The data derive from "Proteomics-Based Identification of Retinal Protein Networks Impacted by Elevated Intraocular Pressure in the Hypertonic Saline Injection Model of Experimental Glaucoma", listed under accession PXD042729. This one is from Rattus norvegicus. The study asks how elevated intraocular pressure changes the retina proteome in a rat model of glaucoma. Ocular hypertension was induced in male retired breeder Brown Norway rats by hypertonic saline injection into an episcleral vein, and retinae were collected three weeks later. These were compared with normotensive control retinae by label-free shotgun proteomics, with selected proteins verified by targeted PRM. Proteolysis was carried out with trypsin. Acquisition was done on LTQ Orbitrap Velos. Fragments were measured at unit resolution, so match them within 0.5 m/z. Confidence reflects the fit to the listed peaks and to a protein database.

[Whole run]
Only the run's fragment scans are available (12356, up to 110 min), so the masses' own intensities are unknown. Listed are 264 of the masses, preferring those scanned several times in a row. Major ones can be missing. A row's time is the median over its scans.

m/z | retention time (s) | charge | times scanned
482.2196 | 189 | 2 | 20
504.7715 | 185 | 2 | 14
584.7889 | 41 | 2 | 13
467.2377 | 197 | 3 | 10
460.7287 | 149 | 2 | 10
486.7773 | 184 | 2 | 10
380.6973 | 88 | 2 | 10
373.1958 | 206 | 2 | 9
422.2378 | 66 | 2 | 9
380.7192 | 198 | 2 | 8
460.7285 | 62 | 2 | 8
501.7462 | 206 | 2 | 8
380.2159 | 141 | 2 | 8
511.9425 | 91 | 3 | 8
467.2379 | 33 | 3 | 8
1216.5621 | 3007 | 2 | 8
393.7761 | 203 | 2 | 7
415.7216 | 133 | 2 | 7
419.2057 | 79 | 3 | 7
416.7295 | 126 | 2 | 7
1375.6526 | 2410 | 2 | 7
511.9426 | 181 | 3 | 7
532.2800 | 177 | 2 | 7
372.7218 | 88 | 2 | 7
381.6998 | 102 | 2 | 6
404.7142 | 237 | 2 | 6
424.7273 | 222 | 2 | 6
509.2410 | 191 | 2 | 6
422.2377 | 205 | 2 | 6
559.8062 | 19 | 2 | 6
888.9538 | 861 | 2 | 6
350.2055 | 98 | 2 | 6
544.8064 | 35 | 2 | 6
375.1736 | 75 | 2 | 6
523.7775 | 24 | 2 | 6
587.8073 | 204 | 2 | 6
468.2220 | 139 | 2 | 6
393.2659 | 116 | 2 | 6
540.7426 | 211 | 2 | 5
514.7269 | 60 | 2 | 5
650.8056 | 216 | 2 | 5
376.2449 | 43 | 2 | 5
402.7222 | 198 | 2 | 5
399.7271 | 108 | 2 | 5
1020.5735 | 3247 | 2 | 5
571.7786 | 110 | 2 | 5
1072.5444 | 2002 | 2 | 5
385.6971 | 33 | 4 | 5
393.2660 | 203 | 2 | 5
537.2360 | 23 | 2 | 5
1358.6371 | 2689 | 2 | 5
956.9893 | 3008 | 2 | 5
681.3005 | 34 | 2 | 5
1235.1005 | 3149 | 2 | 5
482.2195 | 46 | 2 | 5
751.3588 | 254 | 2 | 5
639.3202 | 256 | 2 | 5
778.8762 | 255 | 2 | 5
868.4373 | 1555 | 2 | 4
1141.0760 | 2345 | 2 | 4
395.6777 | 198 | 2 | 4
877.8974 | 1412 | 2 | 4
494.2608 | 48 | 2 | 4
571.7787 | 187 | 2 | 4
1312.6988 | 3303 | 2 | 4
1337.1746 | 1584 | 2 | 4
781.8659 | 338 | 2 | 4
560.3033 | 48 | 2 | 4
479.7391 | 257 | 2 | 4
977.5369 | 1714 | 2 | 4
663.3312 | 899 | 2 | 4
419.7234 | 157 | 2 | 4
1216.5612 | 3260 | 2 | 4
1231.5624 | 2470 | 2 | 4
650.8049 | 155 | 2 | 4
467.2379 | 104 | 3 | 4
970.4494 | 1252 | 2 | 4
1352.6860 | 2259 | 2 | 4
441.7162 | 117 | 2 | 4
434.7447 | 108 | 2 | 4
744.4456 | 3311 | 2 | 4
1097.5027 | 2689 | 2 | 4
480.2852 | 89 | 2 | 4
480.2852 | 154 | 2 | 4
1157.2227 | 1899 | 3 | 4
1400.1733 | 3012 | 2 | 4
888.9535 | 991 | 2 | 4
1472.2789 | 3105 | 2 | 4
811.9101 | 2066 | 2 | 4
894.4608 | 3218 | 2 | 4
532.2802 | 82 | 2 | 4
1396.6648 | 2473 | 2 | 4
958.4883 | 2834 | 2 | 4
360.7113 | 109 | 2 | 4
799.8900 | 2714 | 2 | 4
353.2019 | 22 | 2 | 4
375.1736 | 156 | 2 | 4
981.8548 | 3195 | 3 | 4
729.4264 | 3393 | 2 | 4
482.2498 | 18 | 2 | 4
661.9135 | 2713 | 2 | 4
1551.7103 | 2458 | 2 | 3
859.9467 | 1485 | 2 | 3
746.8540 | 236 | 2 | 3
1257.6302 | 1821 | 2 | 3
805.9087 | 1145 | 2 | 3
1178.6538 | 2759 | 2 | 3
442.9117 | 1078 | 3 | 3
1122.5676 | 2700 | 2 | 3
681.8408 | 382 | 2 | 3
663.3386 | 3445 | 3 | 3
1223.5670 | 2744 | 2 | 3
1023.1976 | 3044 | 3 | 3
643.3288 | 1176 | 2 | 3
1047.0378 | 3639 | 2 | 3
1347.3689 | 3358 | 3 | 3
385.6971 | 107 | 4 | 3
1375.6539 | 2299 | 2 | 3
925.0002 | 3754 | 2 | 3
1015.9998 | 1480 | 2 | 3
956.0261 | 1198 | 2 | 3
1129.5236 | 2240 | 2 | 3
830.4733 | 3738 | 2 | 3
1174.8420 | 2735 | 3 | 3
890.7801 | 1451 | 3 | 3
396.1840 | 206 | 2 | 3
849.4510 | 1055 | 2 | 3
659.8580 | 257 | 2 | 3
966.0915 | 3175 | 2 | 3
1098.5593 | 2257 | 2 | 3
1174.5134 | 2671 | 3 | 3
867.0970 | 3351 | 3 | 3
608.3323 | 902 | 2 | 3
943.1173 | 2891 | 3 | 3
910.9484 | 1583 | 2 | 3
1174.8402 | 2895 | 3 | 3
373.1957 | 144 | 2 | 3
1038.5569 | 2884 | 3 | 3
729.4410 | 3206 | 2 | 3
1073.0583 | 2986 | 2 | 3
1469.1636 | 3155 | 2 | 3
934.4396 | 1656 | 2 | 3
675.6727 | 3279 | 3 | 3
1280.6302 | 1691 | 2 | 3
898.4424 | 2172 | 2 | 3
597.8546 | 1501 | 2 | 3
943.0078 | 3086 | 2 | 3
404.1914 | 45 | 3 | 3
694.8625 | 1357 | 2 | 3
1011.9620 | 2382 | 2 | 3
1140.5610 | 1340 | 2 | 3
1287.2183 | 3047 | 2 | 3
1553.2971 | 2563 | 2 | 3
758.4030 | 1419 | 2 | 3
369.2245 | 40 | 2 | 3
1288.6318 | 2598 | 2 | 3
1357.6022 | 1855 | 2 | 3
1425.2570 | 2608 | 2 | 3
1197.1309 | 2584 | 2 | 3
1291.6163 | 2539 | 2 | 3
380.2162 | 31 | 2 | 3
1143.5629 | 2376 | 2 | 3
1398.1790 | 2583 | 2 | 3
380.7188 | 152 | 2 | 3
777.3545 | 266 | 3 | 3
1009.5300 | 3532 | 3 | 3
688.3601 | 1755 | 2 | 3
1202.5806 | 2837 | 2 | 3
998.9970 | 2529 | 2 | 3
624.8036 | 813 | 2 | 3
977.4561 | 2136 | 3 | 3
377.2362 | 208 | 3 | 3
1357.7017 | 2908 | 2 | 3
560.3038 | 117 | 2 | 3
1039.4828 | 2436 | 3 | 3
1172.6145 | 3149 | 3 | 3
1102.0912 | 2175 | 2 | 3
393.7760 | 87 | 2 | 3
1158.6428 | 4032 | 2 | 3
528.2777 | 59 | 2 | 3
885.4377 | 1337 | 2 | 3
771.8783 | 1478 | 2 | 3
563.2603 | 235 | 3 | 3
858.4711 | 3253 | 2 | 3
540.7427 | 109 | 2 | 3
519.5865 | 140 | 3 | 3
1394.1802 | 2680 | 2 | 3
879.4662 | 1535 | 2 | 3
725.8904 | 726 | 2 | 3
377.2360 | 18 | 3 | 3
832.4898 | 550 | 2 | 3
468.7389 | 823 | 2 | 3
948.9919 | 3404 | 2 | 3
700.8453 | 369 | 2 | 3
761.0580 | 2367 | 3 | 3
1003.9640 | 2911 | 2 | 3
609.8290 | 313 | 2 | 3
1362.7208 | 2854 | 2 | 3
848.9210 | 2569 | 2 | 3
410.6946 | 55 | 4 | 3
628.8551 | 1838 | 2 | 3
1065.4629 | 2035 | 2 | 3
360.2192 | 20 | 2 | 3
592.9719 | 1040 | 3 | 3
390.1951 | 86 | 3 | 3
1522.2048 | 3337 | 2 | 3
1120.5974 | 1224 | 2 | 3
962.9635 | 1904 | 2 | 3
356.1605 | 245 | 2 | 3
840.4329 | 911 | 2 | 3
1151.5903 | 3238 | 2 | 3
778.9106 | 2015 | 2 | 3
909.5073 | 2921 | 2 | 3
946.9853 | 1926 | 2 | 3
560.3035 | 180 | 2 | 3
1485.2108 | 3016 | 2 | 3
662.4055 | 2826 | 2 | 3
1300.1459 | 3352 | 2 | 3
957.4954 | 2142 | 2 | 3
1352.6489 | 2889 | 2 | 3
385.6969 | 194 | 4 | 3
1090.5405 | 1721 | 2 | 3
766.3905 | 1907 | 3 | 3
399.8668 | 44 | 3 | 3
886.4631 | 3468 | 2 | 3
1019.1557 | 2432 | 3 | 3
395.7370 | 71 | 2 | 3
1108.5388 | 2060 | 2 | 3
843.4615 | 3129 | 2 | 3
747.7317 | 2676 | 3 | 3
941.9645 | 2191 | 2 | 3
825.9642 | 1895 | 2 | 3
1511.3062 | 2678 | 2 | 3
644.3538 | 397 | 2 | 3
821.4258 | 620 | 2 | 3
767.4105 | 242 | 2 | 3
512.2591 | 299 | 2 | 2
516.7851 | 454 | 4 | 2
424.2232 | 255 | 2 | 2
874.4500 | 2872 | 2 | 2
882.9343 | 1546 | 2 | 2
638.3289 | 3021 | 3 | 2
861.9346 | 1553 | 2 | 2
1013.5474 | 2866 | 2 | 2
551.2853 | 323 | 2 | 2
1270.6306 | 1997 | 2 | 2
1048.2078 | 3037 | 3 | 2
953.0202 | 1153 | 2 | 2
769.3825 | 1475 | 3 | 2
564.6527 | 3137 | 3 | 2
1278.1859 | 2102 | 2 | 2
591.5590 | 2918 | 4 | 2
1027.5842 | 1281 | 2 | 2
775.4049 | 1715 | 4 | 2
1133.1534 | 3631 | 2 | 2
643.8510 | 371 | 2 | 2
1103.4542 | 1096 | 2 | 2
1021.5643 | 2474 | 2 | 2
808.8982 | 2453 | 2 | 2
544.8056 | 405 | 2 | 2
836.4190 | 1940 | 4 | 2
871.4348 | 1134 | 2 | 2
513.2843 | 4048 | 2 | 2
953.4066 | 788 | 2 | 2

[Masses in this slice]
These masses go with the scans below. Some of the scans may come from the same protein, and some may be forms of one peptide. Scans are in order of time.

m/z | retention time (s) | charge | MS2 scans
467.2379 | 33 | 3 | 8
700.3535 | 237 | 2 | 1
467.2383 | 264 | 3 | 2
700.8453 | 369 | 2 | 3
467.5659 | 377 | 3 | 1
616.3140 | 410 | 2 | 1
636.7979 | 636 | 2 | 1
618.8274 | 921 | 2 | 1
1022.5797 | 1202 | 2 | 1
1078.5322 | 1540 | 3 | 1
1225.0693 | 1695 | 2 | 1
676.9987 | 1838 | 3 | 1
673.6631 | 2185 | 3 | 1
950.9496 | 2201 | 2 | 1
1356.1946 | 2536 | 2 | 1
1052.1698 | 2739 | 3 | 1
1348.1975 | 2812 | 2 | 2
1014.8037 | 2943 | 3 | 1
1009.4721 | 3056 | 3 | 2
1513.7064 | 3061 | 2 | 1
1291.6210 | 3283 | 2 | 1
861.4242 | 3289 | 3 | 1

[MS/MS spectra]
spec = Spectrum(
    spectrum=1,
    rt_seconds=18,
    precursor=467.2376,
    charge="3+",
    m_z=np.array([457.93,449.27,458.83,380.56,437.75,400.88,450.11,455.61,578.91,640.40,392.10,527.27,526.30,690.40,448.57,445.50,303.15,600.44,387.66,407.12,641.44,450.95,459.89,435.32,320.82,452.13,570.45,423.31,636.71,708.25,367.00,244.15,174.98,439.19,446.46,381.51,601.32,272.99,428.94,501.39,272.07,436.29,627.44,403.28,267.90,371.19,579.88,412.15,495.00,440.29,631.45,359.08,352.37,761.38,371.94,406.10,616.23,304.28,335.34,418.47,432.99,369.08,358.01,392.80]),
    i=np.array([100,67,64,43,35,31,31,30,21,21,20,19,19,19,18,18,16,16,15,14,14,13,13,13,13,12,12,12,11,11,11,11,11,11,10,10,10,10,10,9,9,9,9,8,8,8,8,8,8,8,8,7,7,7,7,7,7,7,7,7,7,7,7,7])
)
Peak identities: 244.15 is y2+ | 412.15 is y4+ | 526.30 is y6+ | 640.40 is y7+ | 320.82 is y7++ | 400.88 is y8++ | 636.71 is y13++ | 600.44 is b6+ | 380.56 is b7++ | 437.75 is b8++ | 495.00 is b10++ | 578.91 is b12++ | 627.44 is b13++ or y13-H2O++
Proposed sequence: KAGTEIC[+57.0215]NGGPAPK (confidence 99%)
Protein: Phosphodiesterase (Pde6b, A6KPF9)

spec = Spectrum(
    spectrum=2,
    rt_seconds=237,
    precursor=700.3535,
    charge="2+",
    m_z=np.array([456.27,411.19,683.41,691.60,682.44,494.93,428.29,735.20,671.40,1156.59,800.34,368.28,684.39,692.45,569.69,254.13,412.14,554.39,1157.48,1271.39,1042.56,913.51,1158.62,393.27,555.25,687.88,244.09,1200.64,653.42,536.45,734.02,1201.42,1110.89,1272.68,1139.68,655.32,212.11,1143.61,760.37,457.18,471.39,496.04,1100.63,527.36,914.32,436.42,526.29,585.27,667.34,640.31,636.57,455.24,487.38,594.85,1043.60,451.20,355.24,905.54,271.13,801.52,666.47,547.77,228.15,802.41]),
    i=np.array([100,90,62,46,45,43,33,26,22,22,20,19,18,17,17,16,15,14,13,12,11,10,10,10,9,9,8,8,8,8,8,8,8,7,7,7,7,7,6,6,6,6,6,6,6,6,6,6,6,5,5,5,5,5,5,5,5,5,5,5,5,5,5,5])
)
Same neutral mass as scan 1, in a different charge state, but 4 min later. The peaks in common include that scan's b10++, y2+, y6+ and y7+.
Peak identities: 244.09 is y2+ | 526.29 is y6+ | 640.31 is y7+ | 800.34 is y8+ | 913.51 is y9+ | 1042.56 is y10+ | 1143.61 is y11+ | 1200.64 is y12+ | 487.38 is b5+ | 760.37 is b7+ | 494.93 is b10++ | 1156.59 is b12+ | 451.20 is y5-H2O+ | 691.60 is precursor-H2O++ | 801.52 is y8+ iso1 | 1043.60 is y10+ iso1 | 1157.48 is b12+ iso1
Proposed sequence: KAGTEIC[+57.0215]NGGPAPK (confidence 99%)
Protein: Phosphodiesterase (Pde6b, A6KPF9)

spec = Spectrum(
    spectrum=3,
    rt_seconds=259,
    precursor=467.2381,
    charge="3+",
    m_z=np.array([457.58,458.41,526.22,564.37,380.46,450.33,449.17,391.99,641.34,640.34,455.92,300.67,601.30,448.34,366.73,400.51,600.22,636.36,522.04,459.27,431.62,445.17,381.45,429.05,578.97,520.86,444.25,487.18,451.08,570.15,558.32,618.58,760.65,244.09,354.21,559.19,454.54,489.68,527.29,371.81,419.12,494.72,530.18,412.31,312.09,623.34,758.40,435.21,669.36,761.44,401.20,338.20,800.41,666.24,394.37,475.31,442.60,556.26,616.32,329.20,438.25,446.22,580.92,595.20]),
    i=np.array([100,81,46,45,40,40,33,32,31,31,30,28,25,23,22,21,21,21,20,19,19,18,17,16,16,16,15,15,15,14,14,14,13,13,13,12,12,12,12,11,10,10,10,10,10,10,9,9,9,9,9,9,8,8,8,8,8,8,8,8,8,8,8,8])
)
The same neutral mass as scan 2, in a different charge state and at about the same time. Recurring here: that scan's b5+, b10++, y2+, y6+, y7+ and y8+.
Peak identities: 244.09 is y2+ | 412.31 is y4+ | 526.22 is y6+ | 640.34 is y7+ | 800.41 is y8+ | 457.58 is y9++ | 522.04 is y10++ | 636.36 is y13++ | 487.18 is b5+ | 600.22 is b6+ | 300.67 is b6++ | 380.46 is b7++ | 494.72 is b10++ | 578.97 is b12++ | 527.29 is y6+ iso1
Proposed sequence: KAGTEIC[+57.0215]NGGPAPK (confidence 99%)
Protein: Phosphodiesterase (Pde6b, A6KPF9)

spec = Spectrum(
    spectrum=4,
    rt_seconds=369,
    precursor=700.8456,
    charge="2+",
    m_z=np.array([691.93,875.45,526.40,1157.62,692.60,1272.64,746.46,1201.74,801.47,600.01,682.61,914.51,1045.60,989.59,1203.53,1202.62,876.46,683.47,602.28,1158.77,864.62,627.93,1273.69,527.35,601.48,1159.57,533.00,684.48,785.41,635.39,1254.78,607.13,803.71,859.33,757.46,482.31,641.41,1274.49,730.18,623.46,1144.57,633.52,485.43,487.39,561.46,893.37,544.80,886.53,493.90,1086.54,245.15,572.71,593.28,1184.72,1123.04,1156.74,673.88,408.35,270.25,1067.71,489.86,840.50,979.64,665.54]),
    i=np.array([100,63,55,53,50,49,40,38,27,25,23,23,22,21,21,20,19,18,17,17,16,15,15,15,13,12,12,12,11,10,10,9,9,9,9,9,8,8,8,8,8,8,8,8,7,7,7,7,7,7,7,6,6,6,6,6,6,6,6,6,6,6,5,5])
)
Peak identities: 526.40 is y6+ | 641.41 is y7+ | 801.47 is y8+ | 1144.57 is y11+ | 1201.74 is y12+ | 601.48 is y12++ | 1272.64 is y13+ | 487.39 is b5+ | 875.45 is b8+ | 989.59 is b10+ | 1086.54 is b11+ | 1157.62 is b12+ | 1184.72 is y12-NH3+ | 627.93 is b13++ or y13-H2O++ | 914.51 is y9+ or b9-H2O+ | 691.93 is precursor-H2O++ | 527.35 is y6+ iso1 | 876.46 is b8+ iso1 | 1158.77 is b12+ iso1 | 1202.62 is y12+ iso1 | 1273.69 is y13+ iso1
Proposed sequence: KAGTEIC[+57.0215]N[+0.9840]GGPAPK (confidence 99%)
Protein: Phosphodiesterase (Pde6b, A6KPF9)

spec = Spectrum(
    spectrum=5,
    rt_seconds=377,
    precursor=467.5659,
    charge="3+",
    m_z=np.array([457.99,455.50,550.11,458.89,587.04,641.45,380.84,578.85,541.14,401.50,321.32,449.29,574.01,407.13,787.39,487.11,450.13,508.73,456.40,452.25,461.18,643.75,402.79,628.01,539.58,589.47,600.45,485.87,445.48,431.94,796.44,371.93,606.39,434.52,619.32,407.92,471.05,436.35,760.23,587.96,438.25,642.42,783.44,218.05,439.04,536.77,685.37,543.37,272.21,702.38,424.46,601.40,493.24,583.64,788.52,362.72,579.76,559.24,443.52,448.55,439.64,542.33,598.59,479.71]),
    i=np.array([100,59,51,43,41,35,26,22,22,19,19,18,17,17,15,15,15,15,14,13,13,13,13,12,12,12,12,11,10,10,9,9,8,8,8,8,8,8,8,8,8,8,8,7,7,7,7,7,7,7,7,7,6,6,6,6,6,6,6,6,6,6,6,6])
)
Relative to scan 3, the neutral mass is about 0.98 Da heavier. Shared peaks include scan 3's b5+, b6+, b7++ and y9++.
Peak identities: 641.45 is y7+ | 321.32 is y7++ | 401.50 is y8++ | 457.99 is y9++ | 487.11 is b5+ | 600.45 is b6+ | 760.23 is b7+ | 380.84 is b7++ | 438.25 is b8++ | 452.25 is y5-NH3+ | 628.01 is b13++ or y13-H2O++ | 642.42 is y7+ iso1
Proposed sequence: KAGTEIC[+57.0215]N[+0.9840]GGPAPK (confidence 55%); else another sequence or form (confidence 45%)
Protein: Phosphodiesterase (Pde6b, A6KPF9), if the peptide is right

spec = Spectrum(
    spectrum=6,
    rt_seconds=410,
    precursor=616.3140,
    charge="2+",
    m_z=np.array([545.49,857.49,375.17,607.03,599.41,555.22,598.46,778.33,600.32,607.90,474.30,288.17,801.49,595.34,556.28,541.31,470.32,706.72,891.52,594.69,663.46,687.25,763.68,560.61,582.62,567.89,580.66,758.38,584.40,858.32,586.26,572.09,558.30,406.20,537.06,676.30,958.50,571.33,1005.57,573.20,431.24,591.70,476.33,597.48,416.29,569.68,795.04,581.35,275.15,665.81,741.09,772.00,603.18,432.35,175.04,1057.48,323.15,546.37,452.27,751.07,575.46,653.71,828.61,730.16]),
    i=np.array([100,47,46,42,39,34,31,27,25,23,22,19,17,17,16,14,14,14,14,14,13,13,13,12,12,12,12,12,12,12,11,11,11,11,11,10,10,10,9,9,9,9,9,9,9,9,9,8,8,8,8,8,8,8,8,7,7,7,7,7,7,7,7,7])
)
Peak identities: 175.04 is y1+ | 375.17 is y3+ | 474.30 is y4+ | 545.49 is y5+ | 801.49 is y7+ | 431.24 is b4+ | 687.25 is b6+ | 758.38 is b7+ | 857.49 is b8+ | 958.50 is b9+ | 1057.48 is b10+ | 541.31 is b5-H2O+ | 275.15 is a3+ | 607.03 is precursor-H2O++ | 546.37 is y5+ iso1 | 858.32 is b8+ iso1
Proposed sequence: AAC[+57.0215]QQQAVTVR (confidence 99%)
Protein: Uncharacterized protein RGD1306215_predicted (Paxx, A6JT64)

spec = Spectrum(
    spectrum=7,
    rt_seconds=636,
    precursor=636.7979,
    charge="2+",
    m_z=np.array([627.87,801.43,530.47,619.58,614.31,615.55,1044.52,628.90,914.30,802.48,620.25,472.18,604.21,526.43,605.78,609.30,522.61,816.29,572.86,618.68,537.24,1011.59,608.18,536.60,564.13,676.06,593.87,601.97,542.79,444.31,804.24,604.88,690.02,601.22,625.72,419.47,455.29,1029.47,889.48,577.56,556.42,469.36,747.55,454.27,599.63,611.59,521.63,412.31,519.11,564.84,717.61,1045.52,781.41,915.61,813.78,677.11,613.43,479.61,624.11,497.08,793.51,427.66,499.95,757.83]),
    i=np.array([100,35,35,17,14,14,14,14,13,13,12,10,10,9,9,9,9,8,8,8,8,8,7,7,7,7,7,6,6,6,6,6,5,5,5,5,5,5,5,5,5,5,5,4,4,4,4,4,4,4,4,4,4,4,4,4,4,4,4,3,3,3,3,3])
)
Against scan 4, the neutral mass is about 128.10 Da lighter. Recurring here: scan 4's y6+ and y8+. Moved by the same mass: that scan's b12+ to 1029.47 (b11+ here).
Peak identities: 412.31 is y4+ | 469.36 is y5+ | 526.43 is y6+ | 801.43 is y8+ | 914.30 is y9+ | 522.61 is y10++ | 572.86 is y11++ | 472.18 is b5+ | 804.24 is b8+ | 1029.47 is b11+ | 454.27 is b5-H2O+ | 614.31 is b6-H2O+ | 444.31 is a5+ | 627.87 is precursor-H2O++ | 802.48 is y8+ iso1
Proposed sequence: AGTEIC[+57.0215]N[+0.9840]GGPAPK (confidence 99%)
Protein: Phosphodiesterase (Pde6b, A6KPF9)

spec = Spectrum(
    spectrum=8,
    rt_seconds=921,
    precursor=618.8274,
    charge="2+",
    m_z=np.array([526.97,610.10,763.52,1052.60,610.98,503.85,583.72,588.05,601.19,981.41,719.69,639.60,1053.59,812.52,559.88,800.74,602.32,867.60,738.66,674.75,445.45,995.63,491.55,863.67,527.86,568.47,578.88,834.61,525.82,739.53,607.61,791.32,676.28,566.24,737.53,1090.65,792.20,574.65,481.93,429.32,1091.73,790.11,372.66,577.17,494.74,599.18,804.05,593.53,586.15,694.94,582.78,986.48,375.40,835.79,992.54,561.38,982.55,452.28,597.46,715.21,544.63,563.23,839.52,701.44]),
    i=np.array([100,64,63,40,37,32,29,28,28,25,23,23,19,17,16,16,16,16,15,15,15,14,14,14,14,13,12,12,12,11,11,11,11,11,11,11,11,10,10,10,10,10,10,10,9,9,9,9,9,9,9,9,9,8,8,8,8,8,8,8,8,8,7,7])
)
Peak identities: 445.45 is y4+ | 737.53 is y6+ | 981.41 is y8+ | 491.55 is y8++ | 1052.60 is y9+ | 526.97 is y9++ | 1090.65 is b10+ | 610.10 is precursor-H2O++ | 982.55 is y8+ iso1 | 1053.59 is y9+ iso1
Proposed sequence: ALADEYEAKVK (confidence 99%)
Protein: Phosphodiesterase (Pde6b, A6KPF9)

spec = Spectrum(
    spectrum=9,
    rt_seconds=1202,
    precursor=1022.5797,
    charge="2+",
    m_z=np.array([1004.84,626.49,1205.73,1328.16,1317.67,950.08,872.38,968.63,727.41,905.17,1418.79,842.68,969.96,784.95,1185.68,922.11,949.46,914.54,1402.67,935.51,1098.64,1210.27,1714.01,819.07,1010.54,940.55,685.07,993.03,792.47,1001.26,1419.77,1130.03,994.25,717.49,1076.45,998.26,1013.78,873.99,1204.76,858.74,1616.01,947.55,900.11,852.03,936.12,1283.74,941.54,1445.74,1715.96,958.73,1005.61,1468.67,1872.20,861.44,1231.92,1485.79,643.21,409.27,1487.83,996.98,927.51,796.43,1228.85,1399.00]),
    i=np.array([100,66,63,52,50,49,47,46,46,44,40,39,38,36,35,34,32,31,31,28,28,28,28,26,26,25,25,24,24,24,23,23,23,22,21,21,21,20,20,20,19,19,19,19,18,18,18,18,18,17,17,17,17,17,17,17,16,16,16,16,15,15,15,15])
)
Peak identities: 626.49 is y6+ | 727.41 is y7+ | 968.63 is y9+ | 1328.16 is y12+ | 1399.00 is y13+ | 1485.79 is y14+ | 872.38 is y16++ | 717.49 is b7+ | 947.55 is b9+ | 1076.45 is b10+ | 1204.76 is b11+ | 1317.67 is b12+ | 1418.79 is b13+ | 1714.01 is b16+ | 1487.83 is a14+ | 1013.78 is precursor-H2O++ | 1419.77 is b13+ iso1
Proposed sequence: TTVKESATEEKLTPVVLAK (confidence 99%)
Protein: Dynactin subunit 2 (Dctn2, Q6AYH5)

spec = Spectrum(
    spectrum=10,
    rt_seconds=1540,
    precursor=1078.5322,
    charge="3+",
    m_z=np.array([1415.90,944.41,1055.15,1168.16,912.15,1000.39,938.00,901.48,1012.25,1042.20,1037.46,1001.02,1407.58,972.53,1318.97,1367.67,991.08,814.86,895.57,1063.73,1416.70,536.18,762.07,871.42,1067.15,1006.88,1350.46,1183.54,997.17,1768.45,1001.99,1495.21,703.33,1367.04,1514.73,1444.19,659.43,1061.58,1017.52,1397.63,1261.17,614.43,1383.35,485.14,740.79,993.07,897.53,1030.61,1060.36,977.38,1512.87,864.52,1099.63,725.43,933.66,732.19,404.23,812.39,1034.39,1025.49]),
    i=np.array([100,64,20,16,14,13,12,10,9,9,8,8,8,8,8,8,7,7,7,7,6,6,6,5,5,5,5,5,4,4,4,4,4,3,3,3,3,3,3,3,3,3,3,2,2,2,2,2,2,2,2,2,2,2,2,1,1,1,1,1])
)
Peak identities: 814.86 is y14++ | 871.42 is y15++ | 1017.52 is y17++ | 1261.17 is y22++ | 1318.97 is y23++ | 1367.04 is y24++ | 912.15 is y24+++ | 1415.90 is y25++ | 944.41 is y25+++ | 404.23 is b5+ | 1000.39 is b11+ | 1099.63 is b12+ | 1042.20 is b20++ | 1407.58 is y25-NH3++
Proposed sequence: STGGTPPDSSLVTYELHSRPEQDKFSQAAK (confidence 90%)
Protein: Dynactin subunit 2 (Dctn2, Q6AYH5)

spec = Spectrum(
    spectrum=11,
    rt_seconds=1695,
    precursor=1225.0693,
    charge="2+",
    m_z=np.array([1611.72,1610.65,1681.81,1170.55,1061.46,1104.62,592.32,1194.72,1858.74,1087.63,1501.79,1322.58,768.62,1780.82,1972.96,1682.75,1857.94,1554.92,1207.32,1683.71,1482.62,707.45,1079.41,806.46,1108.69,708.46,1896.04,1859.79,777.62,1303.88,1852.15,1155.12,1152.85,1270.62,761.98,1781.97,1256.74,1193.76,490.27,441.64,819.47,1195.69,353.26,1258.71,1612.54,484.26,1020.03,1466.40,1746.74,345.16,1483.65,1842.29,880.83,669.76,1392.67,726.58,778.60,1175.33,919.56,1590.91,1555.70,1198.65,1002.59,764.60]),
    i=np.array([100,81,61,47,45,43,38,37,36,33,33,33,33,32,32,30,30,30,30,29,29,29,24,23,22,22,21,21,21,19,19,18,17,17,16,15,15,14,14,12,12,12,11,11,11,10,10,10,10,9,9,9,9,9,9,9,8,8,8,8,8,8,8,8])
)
Peak identities: 592.32 is y5+ | 707.45 is y6+ | 806.46 is y7+ | 919.56 is y8+ | 1079.41 is y9+ | 1193.76 is y11+ | 1322.58 is y12+ | 1482.62 is y13+ | 777.62 is y14++ | 1610.65 is y15+ | 1681.81 is y16+ | 1780.82 is y17+ | 1104.62 is y21++ | 768.62 is b7+ | 1256.74 is b12+ | 1857.94 is b18+ | 1061.46 is y20++ or y9-H2O+ | 1483.65 is y13+ iso1 | 1611.72 is y15+ iso1 | 1682.75 is y16+ iso1 | 1781.97 is y17+ iso1
Proposed sequence: KLSPENVAGAC[+57.0215]EGGC[+57.0215]LVDC[+57.0215]GSLR (confidence 99%)
Protein: Phosphodiesterase (Pde6b, A6KPF9)

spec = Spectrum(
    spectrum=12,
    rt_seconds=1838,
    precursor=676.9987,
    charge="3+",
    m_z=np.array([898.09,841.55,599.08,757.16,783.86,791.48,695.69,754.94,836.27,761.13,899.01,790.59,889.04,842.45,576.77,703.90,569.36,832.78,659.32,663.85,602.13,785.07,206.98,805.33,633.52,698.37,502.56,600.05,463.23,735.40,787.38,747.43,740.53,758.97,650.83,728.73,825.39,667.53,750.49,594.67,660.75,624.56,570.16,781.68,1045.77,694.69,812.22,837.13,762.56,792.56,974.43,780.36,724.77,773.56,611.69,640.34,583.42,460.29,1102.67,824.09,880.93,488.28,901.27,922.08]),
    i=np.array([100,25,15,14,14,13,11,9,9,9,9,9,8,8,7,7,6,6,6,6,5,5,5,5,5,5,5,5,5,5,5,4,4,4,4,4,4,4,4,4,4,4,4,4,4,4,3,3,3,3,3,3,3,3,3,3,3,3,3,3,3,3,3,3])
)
Peak identities: 698.37 is y11++ | 783.86 is y13++ | 841.55 is y14++ | 898.09 is y15++ | 463.23 is b4+ | 889.04 is y15-H2O++ | 599.08 is y15+++ or y9++
Proposed sequence: SFLDGNPTFAHQYFEKK (confidence 90%)
Protein: Phosphodiesterase (Pde6b, A6KPF9)

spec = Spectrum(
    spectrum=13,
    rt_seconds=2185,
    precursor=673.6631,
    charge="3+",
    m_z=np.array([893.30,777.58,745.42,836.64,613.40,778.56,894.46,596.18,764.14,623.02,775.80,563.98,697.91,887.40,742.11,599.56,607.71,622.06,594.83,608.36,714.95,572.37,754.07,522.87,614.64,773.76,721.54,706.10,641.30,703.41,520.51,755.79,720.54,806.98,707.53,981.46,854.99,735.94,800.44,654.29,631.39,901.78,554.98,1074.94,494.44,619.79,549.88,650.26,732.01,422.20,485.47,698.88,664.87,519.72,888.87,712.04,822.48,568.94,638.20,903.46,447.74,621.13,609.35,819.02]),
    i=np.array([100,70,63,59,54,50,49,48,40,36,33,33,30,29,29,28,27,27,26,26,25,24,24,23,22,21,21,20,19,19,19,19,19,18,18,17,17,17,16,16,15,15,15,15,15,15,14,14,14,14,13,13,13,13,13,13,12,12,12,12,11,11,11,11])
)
Peak identities: 494.44 is y4+ | 720.54 is y6+ | 777.58 is y7+ | 563.98 is y10++ | 836.64 is y14++ | 572.37 is b9++ | 703.41 is y6-NH3+ | 650.26 is b11++ or y16+++ | 893.30 is y15++ or b7+
Proposed sequence: AYLNC[+57.0215]DRYSVGLLDMTK (confidence 95%)
Protein: Phosphodiesterase (Pde6b, A6KPF9)

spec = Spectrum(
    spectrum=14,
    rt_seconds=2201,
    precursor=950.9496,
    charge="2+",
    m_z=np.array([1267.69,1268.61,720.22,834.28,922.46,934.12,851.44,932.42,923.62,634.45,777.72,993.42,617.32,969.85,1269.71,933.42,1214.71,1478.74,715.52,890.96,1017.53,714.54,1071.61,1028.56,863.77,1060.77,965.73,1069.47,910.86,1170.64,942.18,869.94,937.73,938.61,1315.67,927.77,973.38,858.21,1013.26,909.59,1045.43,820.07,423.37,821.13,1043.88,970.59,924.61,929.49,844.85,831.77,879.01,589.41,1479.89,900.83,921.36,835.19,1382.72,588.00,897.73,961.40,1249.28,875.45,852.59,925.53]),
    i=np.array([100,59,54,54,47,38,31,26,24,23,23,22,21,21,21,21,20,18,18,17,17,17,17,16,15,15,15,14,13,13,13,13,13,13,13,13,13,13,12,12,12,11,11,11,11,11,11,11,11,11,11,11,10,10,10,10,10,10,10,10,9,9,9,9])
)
Peak identities: 423.37 is y3+ | 714.54 is y5+ | 851.44 is y6+ | 922.46 is y7+ | 1069.47 is y8+ | 1170.64 is y9+ | 1267.69 is y10+ | 720.22 is y12++ | 834.28 is y14++ | 1315.67 is b12+ | 1478.74 is b13+ | 617.32 is b6-NH3+ | 634.45 is b6+ or y10++ | 942.18 is precursor-H2O++ | 852.59 is y6+ iso1 | 923.62 is y7+ iso1 | 1268.61 is y10+ iso1 | 1479.89 is b13+ iso1
Proposed sequence: SFLDGNPTFAHQYFEK (confidence 99%)
Protein: Phosphodiesterase (Pde6b, A6KPF9)

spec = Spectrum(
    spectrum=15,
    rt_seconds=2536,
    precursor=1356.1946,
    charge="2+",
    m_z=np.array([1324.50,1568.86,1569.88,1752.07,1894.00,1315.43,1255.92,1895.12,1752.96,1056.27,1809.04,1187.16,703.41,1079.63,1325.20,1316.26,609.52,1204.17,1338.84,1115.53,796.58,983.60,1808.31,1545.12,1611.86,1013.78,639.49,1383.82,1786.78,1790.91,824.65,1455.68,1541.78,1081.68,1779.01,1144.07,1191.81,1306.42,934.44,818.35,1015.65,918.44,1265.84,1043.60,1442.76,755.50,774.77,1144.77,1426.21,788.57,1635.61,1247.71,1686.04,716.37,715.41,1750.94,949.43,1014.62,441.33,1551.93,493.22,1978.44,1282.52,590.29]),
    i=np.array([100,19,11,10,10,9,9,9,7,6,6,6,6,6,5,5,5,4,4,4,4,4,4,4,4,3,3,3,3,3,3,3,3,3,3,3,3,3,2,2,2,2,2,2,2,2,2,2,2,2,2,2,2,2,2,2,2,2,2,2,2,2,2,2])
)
Peak identities: 590.29 is y5+ | 703.41 is y6+ | 818.35 is y7+ | 1013.78 is b8+ | 1255.92 is b10+ | 1383.82 is b11+ | 1568.86 is b13+ | 1779.01 is b15+ | 1894.00 is b16+ | 1014.62 is b8+ iso1 | 1569.88 is b13+ iso1 | 1895.12 is b16+ iso1
Proposed sequence: LLIEMEQRLEQGQPIDDLM[+15.9949]PAQK (confidence 90%)
Protein: Creatine kinase B-type (Ckb, P07335)

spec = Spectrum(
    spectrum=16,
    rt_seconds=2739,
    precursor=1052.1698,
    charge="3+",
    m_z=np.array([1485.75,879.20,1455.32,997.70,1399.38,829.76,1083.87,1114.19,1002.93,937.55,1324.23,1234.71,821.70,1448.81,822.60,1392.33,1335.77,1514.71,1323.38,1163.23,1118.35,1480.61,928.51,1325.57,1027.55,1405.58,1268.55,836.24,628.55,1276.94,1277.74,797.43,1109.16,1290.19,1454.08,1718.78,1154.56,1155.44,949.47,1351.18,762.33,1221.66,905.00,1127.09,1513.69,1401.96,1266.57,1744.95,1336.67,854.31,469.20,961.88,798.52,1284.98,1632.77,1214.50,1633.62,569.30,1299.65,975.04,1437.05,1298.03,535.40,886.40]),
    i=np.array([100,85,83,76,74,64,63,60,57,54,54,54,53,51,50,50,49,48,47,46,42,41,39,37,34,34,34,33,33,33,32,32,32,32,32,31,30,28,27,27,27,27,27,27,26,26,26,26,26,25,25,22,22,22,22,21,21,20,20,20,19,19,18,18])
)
Peak identities: 1083.87 is y9+ | 1154.56 is y10+ | 1485.75 is y13+ | 1632.77 is y14+ | 1114.19 is y19++ | 1513.69 is y26++ | 829.76 is b7+ | 762.33 is b13++ | 879.20 is b15++ | 1323.38 is b23++ | 928.51 is b8+ or y24+++ | 1284.98 is y22++ or y11-NH3+ | 1633.62 is y14+ iso1
Proposed sequence: KMINVQDVAEC[+57.0215]PHFSPFADELTDYVTK (confidence 90%)
Protein: Phosphodiesterase (Pde6b, A6KPF9)

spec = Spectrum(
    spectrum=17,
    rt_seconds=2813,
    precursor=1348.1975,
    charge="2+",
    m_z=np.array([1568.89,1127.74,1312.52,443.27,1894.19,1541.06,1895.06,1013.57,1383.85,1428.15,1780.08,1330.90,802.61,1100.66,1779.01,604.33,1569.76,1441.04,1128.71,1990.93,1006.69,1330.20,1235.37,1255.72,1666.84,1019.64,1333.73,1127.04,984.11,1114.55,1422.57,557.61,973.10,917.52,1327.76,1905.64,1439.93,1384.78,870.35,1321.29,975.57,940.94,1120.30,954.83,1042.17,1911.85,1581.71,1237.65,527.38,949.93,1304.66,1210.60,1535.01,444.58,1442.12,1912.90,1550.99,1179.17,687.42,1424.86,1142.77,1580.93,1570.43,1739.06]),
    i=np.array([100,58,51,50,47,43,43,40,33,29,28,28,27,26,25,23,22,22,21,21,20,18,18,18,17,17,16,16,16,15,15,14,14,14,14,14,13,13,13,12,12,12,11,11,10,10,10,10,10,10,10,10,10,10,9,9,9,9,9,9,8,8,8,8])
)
Relative to scan 15, the neutral mass is about 15.99 Da lighter. The peaks in common include scan 15's b8+, b11+, b13+, b15+ and b16+. Moved by the same mass: scan 15's y6+ to 687.42, y7+ to 802.61.
Peak identities: 443.27 is y4+ | 687.42 is y6+ | 802.61 is y7+ | 917.52 is y8+ | 1127.74 is y10+ | 1312.52 is y12+ | 984.11 is y17++ | 1235.37 is y21++ | 1013.57 is b8+ | 1383.85 is b11+ | 1568.89 is b13+ | 1779.01 is b15+ | 1894.19 is b16+ | 1550.99 is b13-H2O+ | 1990.93 is b17-H2O+ | 1237.65 is b10-H2O+ or y11-H2O+ | 1255.72 is y11+ or b10+ | 1441.04 is y13+ or b12+ | 1128.71 is y10+ iso1 | 1384.78 is b11+ iso1 | 1780.08 is b15+ iso1 | 1895.06 is b16+ iso1
Proposed sequence: LLIEMEQRLEQGQPIDDLMPAQK (confidence 99%)
Protein: Creatine kinase B-type (Ckb, P07335)

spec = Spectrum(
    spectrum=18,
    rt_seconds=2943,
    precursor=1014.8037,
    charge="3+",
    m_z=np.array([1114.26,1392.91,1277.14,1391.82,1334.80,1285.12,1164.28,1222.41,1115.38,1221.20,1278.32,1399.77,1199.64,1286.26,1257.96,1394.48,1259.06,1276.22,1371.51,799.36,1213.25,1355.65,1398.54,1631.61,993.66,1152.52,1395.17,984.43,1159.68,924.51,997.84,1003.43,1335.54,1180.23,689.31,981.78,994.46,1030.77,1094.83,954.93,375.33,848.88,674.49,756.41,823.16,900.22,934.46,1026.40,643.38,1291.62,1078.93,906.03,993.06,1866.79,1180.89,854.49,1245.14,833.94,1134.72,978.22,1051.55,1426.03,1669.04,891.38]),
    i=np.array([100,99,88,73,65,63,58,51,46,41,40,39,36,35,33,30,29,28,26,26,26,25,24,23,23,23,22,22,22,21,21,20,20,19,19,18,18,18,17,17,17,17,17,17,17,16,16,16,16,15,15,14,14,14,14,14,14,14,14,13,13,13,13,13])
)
Peak identities: 1866.79 is y16+ | 1078.93 is y18++ | 1114.26 is y19++ | 1221.20 is y21++ | 1285.12 is y22++ | 1334.80 is y23++ | 1391.82 is y24++ | 375.33 is b3+ | 823.16 is b14++ | 1276.22 is y22-H2O++ | 799.36 is b7-NH3+ | 1257.96 is b22-H2O++ | 689.31 is a6+ | 1398.54 is y12+ or b24++
Proposed sequence: M[+15.9949]INVQDVAEC[+57.0215]PHFSPFADELTDYVTK (confidence 90%)
Protein: Phosphodiesterase (Pde6b, A6KPF9)

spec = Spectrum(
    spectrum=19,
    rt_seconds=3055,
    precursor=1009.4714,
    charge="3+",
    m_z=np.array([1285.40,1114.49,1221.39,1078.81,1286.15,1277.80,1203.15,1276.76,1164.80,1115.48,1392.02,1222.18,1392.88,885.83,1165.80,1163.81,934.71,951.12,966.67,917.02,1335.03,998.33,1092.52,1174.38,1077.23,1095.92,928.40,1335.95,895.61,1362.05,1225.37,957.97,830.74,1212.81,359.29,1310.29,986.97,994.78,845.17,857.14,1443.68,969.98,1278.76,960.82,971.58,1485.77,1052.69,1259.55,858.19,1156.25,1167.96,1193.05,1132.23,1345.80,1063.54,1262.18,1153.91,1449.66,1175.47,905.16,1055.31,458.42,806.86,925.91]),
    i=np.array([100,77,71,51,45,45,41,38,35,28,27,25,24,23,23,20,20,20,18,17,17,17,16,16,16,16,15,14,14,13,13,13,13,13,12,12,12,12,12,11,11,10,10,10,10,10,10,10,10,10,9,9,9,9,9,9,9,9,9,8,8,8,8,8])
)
Against scan 18, the neutral mass is about 16.00 Da lighter. Recurring here: scan 18's y18++, y19++, y21++, y22++, y23++ and y24++. Moved by the same mass: that scan's b3+ to 359.29.
Peak identities: 1485.77 is y13+ | 885.83 is y15++ | 1078.81 is y18++ | 1114.49 is y19++ | 1163.81 is y20++ | 1221.39 is y21++ | 1285.40 is y22++ | 1335.03 is y23++ | 1392.02 is y24++ | 359.29 is b3+ | 458.42 is b4+ | 1259.55 is b22++ | 925.91 is y16-NH3++
Proposed sequence: MINVQDVAEC[+57.0215]PHFSPFADELTDYVTK (confidence 90%)
Protein: Phosphodiesterase (Pde6b, A6KPF9)

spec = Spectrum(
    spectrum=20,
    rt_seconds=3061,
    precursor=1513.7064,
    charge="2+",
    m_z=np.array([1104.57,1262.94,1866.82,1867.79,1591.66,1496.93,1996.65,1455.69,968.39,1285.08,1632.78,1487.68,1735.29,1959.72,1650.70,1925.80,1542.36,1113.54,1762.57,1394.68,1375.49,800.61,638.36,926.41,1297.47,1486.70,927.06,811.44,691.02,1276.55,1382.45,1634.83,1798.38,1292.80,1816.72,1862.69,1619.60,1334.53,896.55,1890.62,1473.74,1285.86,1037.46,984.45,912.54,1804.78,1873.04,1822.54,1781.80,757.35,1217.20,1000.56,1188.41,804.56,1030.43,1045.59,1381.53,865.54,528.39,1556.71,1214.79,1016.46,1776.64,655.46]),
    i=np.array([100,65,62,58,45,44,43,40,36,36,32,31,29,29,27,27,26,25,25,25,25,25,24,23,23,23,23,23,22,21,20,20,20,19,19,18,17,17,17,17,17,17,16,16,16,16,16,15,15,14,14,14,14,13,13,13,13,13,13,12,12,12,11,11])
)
Against scan 18, this peptide measures about 15.99 Da lighter. Shared peaks include that scan's y16+, y22++ and y23++.
Peak identities: 968.39 is y8+ | 1632.78 is y14+ | 1866.82 is y16+ | 1285.08 is y22++ | 1334.53 is y23++ | 800.61 is b7+ | 1000.56 is b9+ | 1394.68 is b12+ | 1873.04 is b16+ | 1925.80 is b17-H2O+ | 1867.79 is y16+ iso1
Proposed sequence: MINVQDVAEC[+57.0215]PHFSPFADELTDYVTK (confidence 90%)
Protein: Phosphodiesterase (Pde6b, A6KPF9)

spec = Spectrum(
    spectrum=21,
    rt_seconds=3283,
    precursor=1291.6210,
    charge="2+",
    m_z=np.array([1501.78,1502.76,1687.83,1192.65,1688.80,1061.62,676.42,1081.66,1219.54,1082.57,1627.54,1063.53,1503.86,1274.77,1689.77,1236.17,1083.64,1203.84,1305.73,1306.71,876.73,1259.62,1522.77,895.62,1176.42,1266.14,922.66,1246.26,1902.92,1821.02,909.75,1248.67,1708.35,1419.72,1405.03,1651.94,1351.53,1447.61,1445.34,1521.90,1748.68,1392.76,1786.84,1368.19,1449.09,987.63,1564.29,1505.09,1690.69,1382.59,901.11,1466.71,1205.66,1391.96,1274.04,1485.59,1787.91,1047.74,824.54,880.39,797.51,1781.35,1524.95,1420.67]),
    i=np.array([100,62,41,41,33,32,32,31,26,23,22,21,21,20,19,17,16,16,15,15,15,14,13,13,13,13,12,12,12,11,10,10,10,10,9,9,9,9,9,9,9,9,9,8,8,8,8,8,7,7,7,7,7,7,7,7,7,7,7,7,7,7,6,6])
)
Peak identities: 676.42 is y6+ | 1061.62 is y10+ | 1192.65 is y11+ | 1305.73 is y12+ | 1501.78 is y14+ | 1687.83 is y15+ | 895.62 is b7+ | 1081.66 is b8+ | 1521.90 is b12+ | 987.63 is y9-NH3+ | 1063.53 is b8-H2O+ | 1259.62 is b10-H2O+ | 1082.57 is b8+ iso1 | 1306.71 is y12+ iso1 | 1502.76 is y14+ iso1 | 1688.80 is y15+ iso1
Proposed sequence: EKEFFDVWPVLMGEAQPYSGPR (confidence 90%)
Protein: Phosphodiesterase (Pde6b, A6KPF9)

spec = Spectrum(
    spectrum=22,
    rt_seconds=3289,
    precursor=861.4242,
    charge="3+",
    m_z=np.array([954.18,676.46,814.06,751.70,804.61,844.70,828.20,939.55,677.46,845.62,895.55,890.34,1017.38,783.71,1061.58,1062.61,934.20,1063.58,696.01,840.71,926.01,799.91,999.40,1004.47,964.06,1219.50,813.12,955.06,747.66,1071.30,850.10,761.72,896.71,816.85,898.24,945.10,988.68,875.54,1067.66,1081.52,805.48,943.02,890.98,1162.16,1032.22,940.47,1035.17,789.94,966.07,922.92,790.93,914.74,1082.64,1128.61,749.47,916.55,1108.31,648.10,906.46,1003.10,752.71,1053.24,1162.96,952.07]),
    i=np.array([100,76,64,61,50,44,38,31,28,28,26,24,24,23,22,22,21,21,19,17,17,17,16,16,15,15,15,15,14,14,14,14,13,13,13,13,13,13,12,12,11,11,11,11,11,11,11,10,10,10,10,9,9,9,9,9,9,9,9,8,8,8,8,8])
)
The same neutral mass as scan 21, in a different charge state and at about the same time. Recurring here: scan 21's b7+, b8+, y6+ and y10+.
Peak identities: 676.46 is y6+ | 804.61 is y7+ | 875.54 is y8+ | 1061.58 is y10+ | 751.70 is y14++ | 844.70 is y15++ | 895.55 is b7+ | 1081.52 is b8+ | 696.01 is b11++ | 761.72 is b12++ | 954.18 is b16++ | 677.46 is y6+ iso1 | 805.48 is y7+ iso1 | 896.71 is b7+ iso1 | 1082.64 is b8+ iso1
Proposed sequence: EKEFFDVWPVLMGEAQPYSGPR (confidence 90%)
Protein: Phosphodiesterase (Pde6b, A6KPF9)

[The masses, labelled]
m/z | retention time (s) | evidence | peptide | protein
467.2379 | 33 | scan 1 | KAGTEIC[+57.0215]NGGPAPK | Pde6b
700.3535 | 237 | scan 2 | KAGTEIC[+57.0215]NGGPAPK | Pde6b
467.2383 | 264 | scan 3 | KAGTEIC[+57.0215]NGGPAPK | Pde6b
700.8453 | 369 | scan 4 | KAGTEIC[+57.0215]N[+0.9840]GGPAPK | Pde6b
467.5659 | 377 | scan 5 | KAGTEIC[+57.0215]N[+0.9840]GGPAPK (uncertain) | Pde6b, if the peptide is right
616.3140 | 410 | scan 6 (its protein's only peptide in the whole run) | AAC[+57.0215]QQQAVTVR | Paxx (rests on one peptide)
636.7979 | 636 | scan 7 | AGTEIC[+57.0215]N[+0.9840]GGPAPK | Pde6b
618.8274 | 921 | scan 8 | ALADEYEAKVK | Pde6b
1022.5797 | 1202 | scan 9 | TTVKESATEEKLTPVVLAK | Dctn2
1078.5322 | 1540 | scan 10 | STGGTPPDSSLVTYELHSRPEQDKFSQAAK | Dctn2
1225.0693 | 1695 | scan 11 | KLSPENVAGAC[+57.0215]EGGC[+57.0215]LVDC[+57.0215]GSLR | Pde6b
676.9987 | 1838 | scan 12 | SFLDGNPTFAHQYFEKK | Pde6b
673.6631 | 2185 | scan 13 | AYLNC[+57.0215]DRYSVGLLDMTK | Pde6b
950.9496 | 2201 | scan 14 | SFLDGNPTFAHQYFEK | Pde6b
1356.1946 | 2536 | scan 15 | LLIEMEQRLEQGQPIDDLM[+15.9949]PAQK | Ckb
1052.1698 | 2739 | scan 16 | KMINVQDVAEC[+57.0215]PHFSPFADELTDYVTK | Pde6b
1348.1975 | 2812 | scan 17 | LLIEMEQRLEQGQPIDDLMPAQK | Ckb
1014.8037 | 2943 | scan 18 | M[+15.9949]INVQDVAEC[+57.0215]PHFSPFADELTDYVTK | Pde6b
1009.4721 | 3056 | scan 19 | MINVQDVAEC[+57.0215]PHFSPFADELTDYVTK | Pde6b
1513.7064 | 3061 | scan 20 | MINVQDVAEC[+57.0215]PHFSPFADELTDYVTK | Pde6b
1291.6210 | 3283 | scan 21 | EKEFFDVWPVLMGEAQPYSGPR | Pde6b
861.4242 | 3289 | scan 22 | EKEFFDVWPVLMGEAQPYSGPR | Pde6b

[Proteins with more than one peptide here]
- Scans 1, 2, 3, 4, 7, 8, 11, 12, 13, 14, 16, 18, 19, 20, 21 and 22: 10 peptides of Phosphodiesterase (Pde6b, A6KPF9). These scans cover residues 10-48, 147-173, 266-304, 809-819 and 836-849 of its 856 residues. Scan 5 may belong here too.
- Scans 9 and 10: 2 peptides of Dynactin subunit 2 (Dctn2, Q6AYH5). These scans cover residues 122-140 and 195-224 of its 402 residues.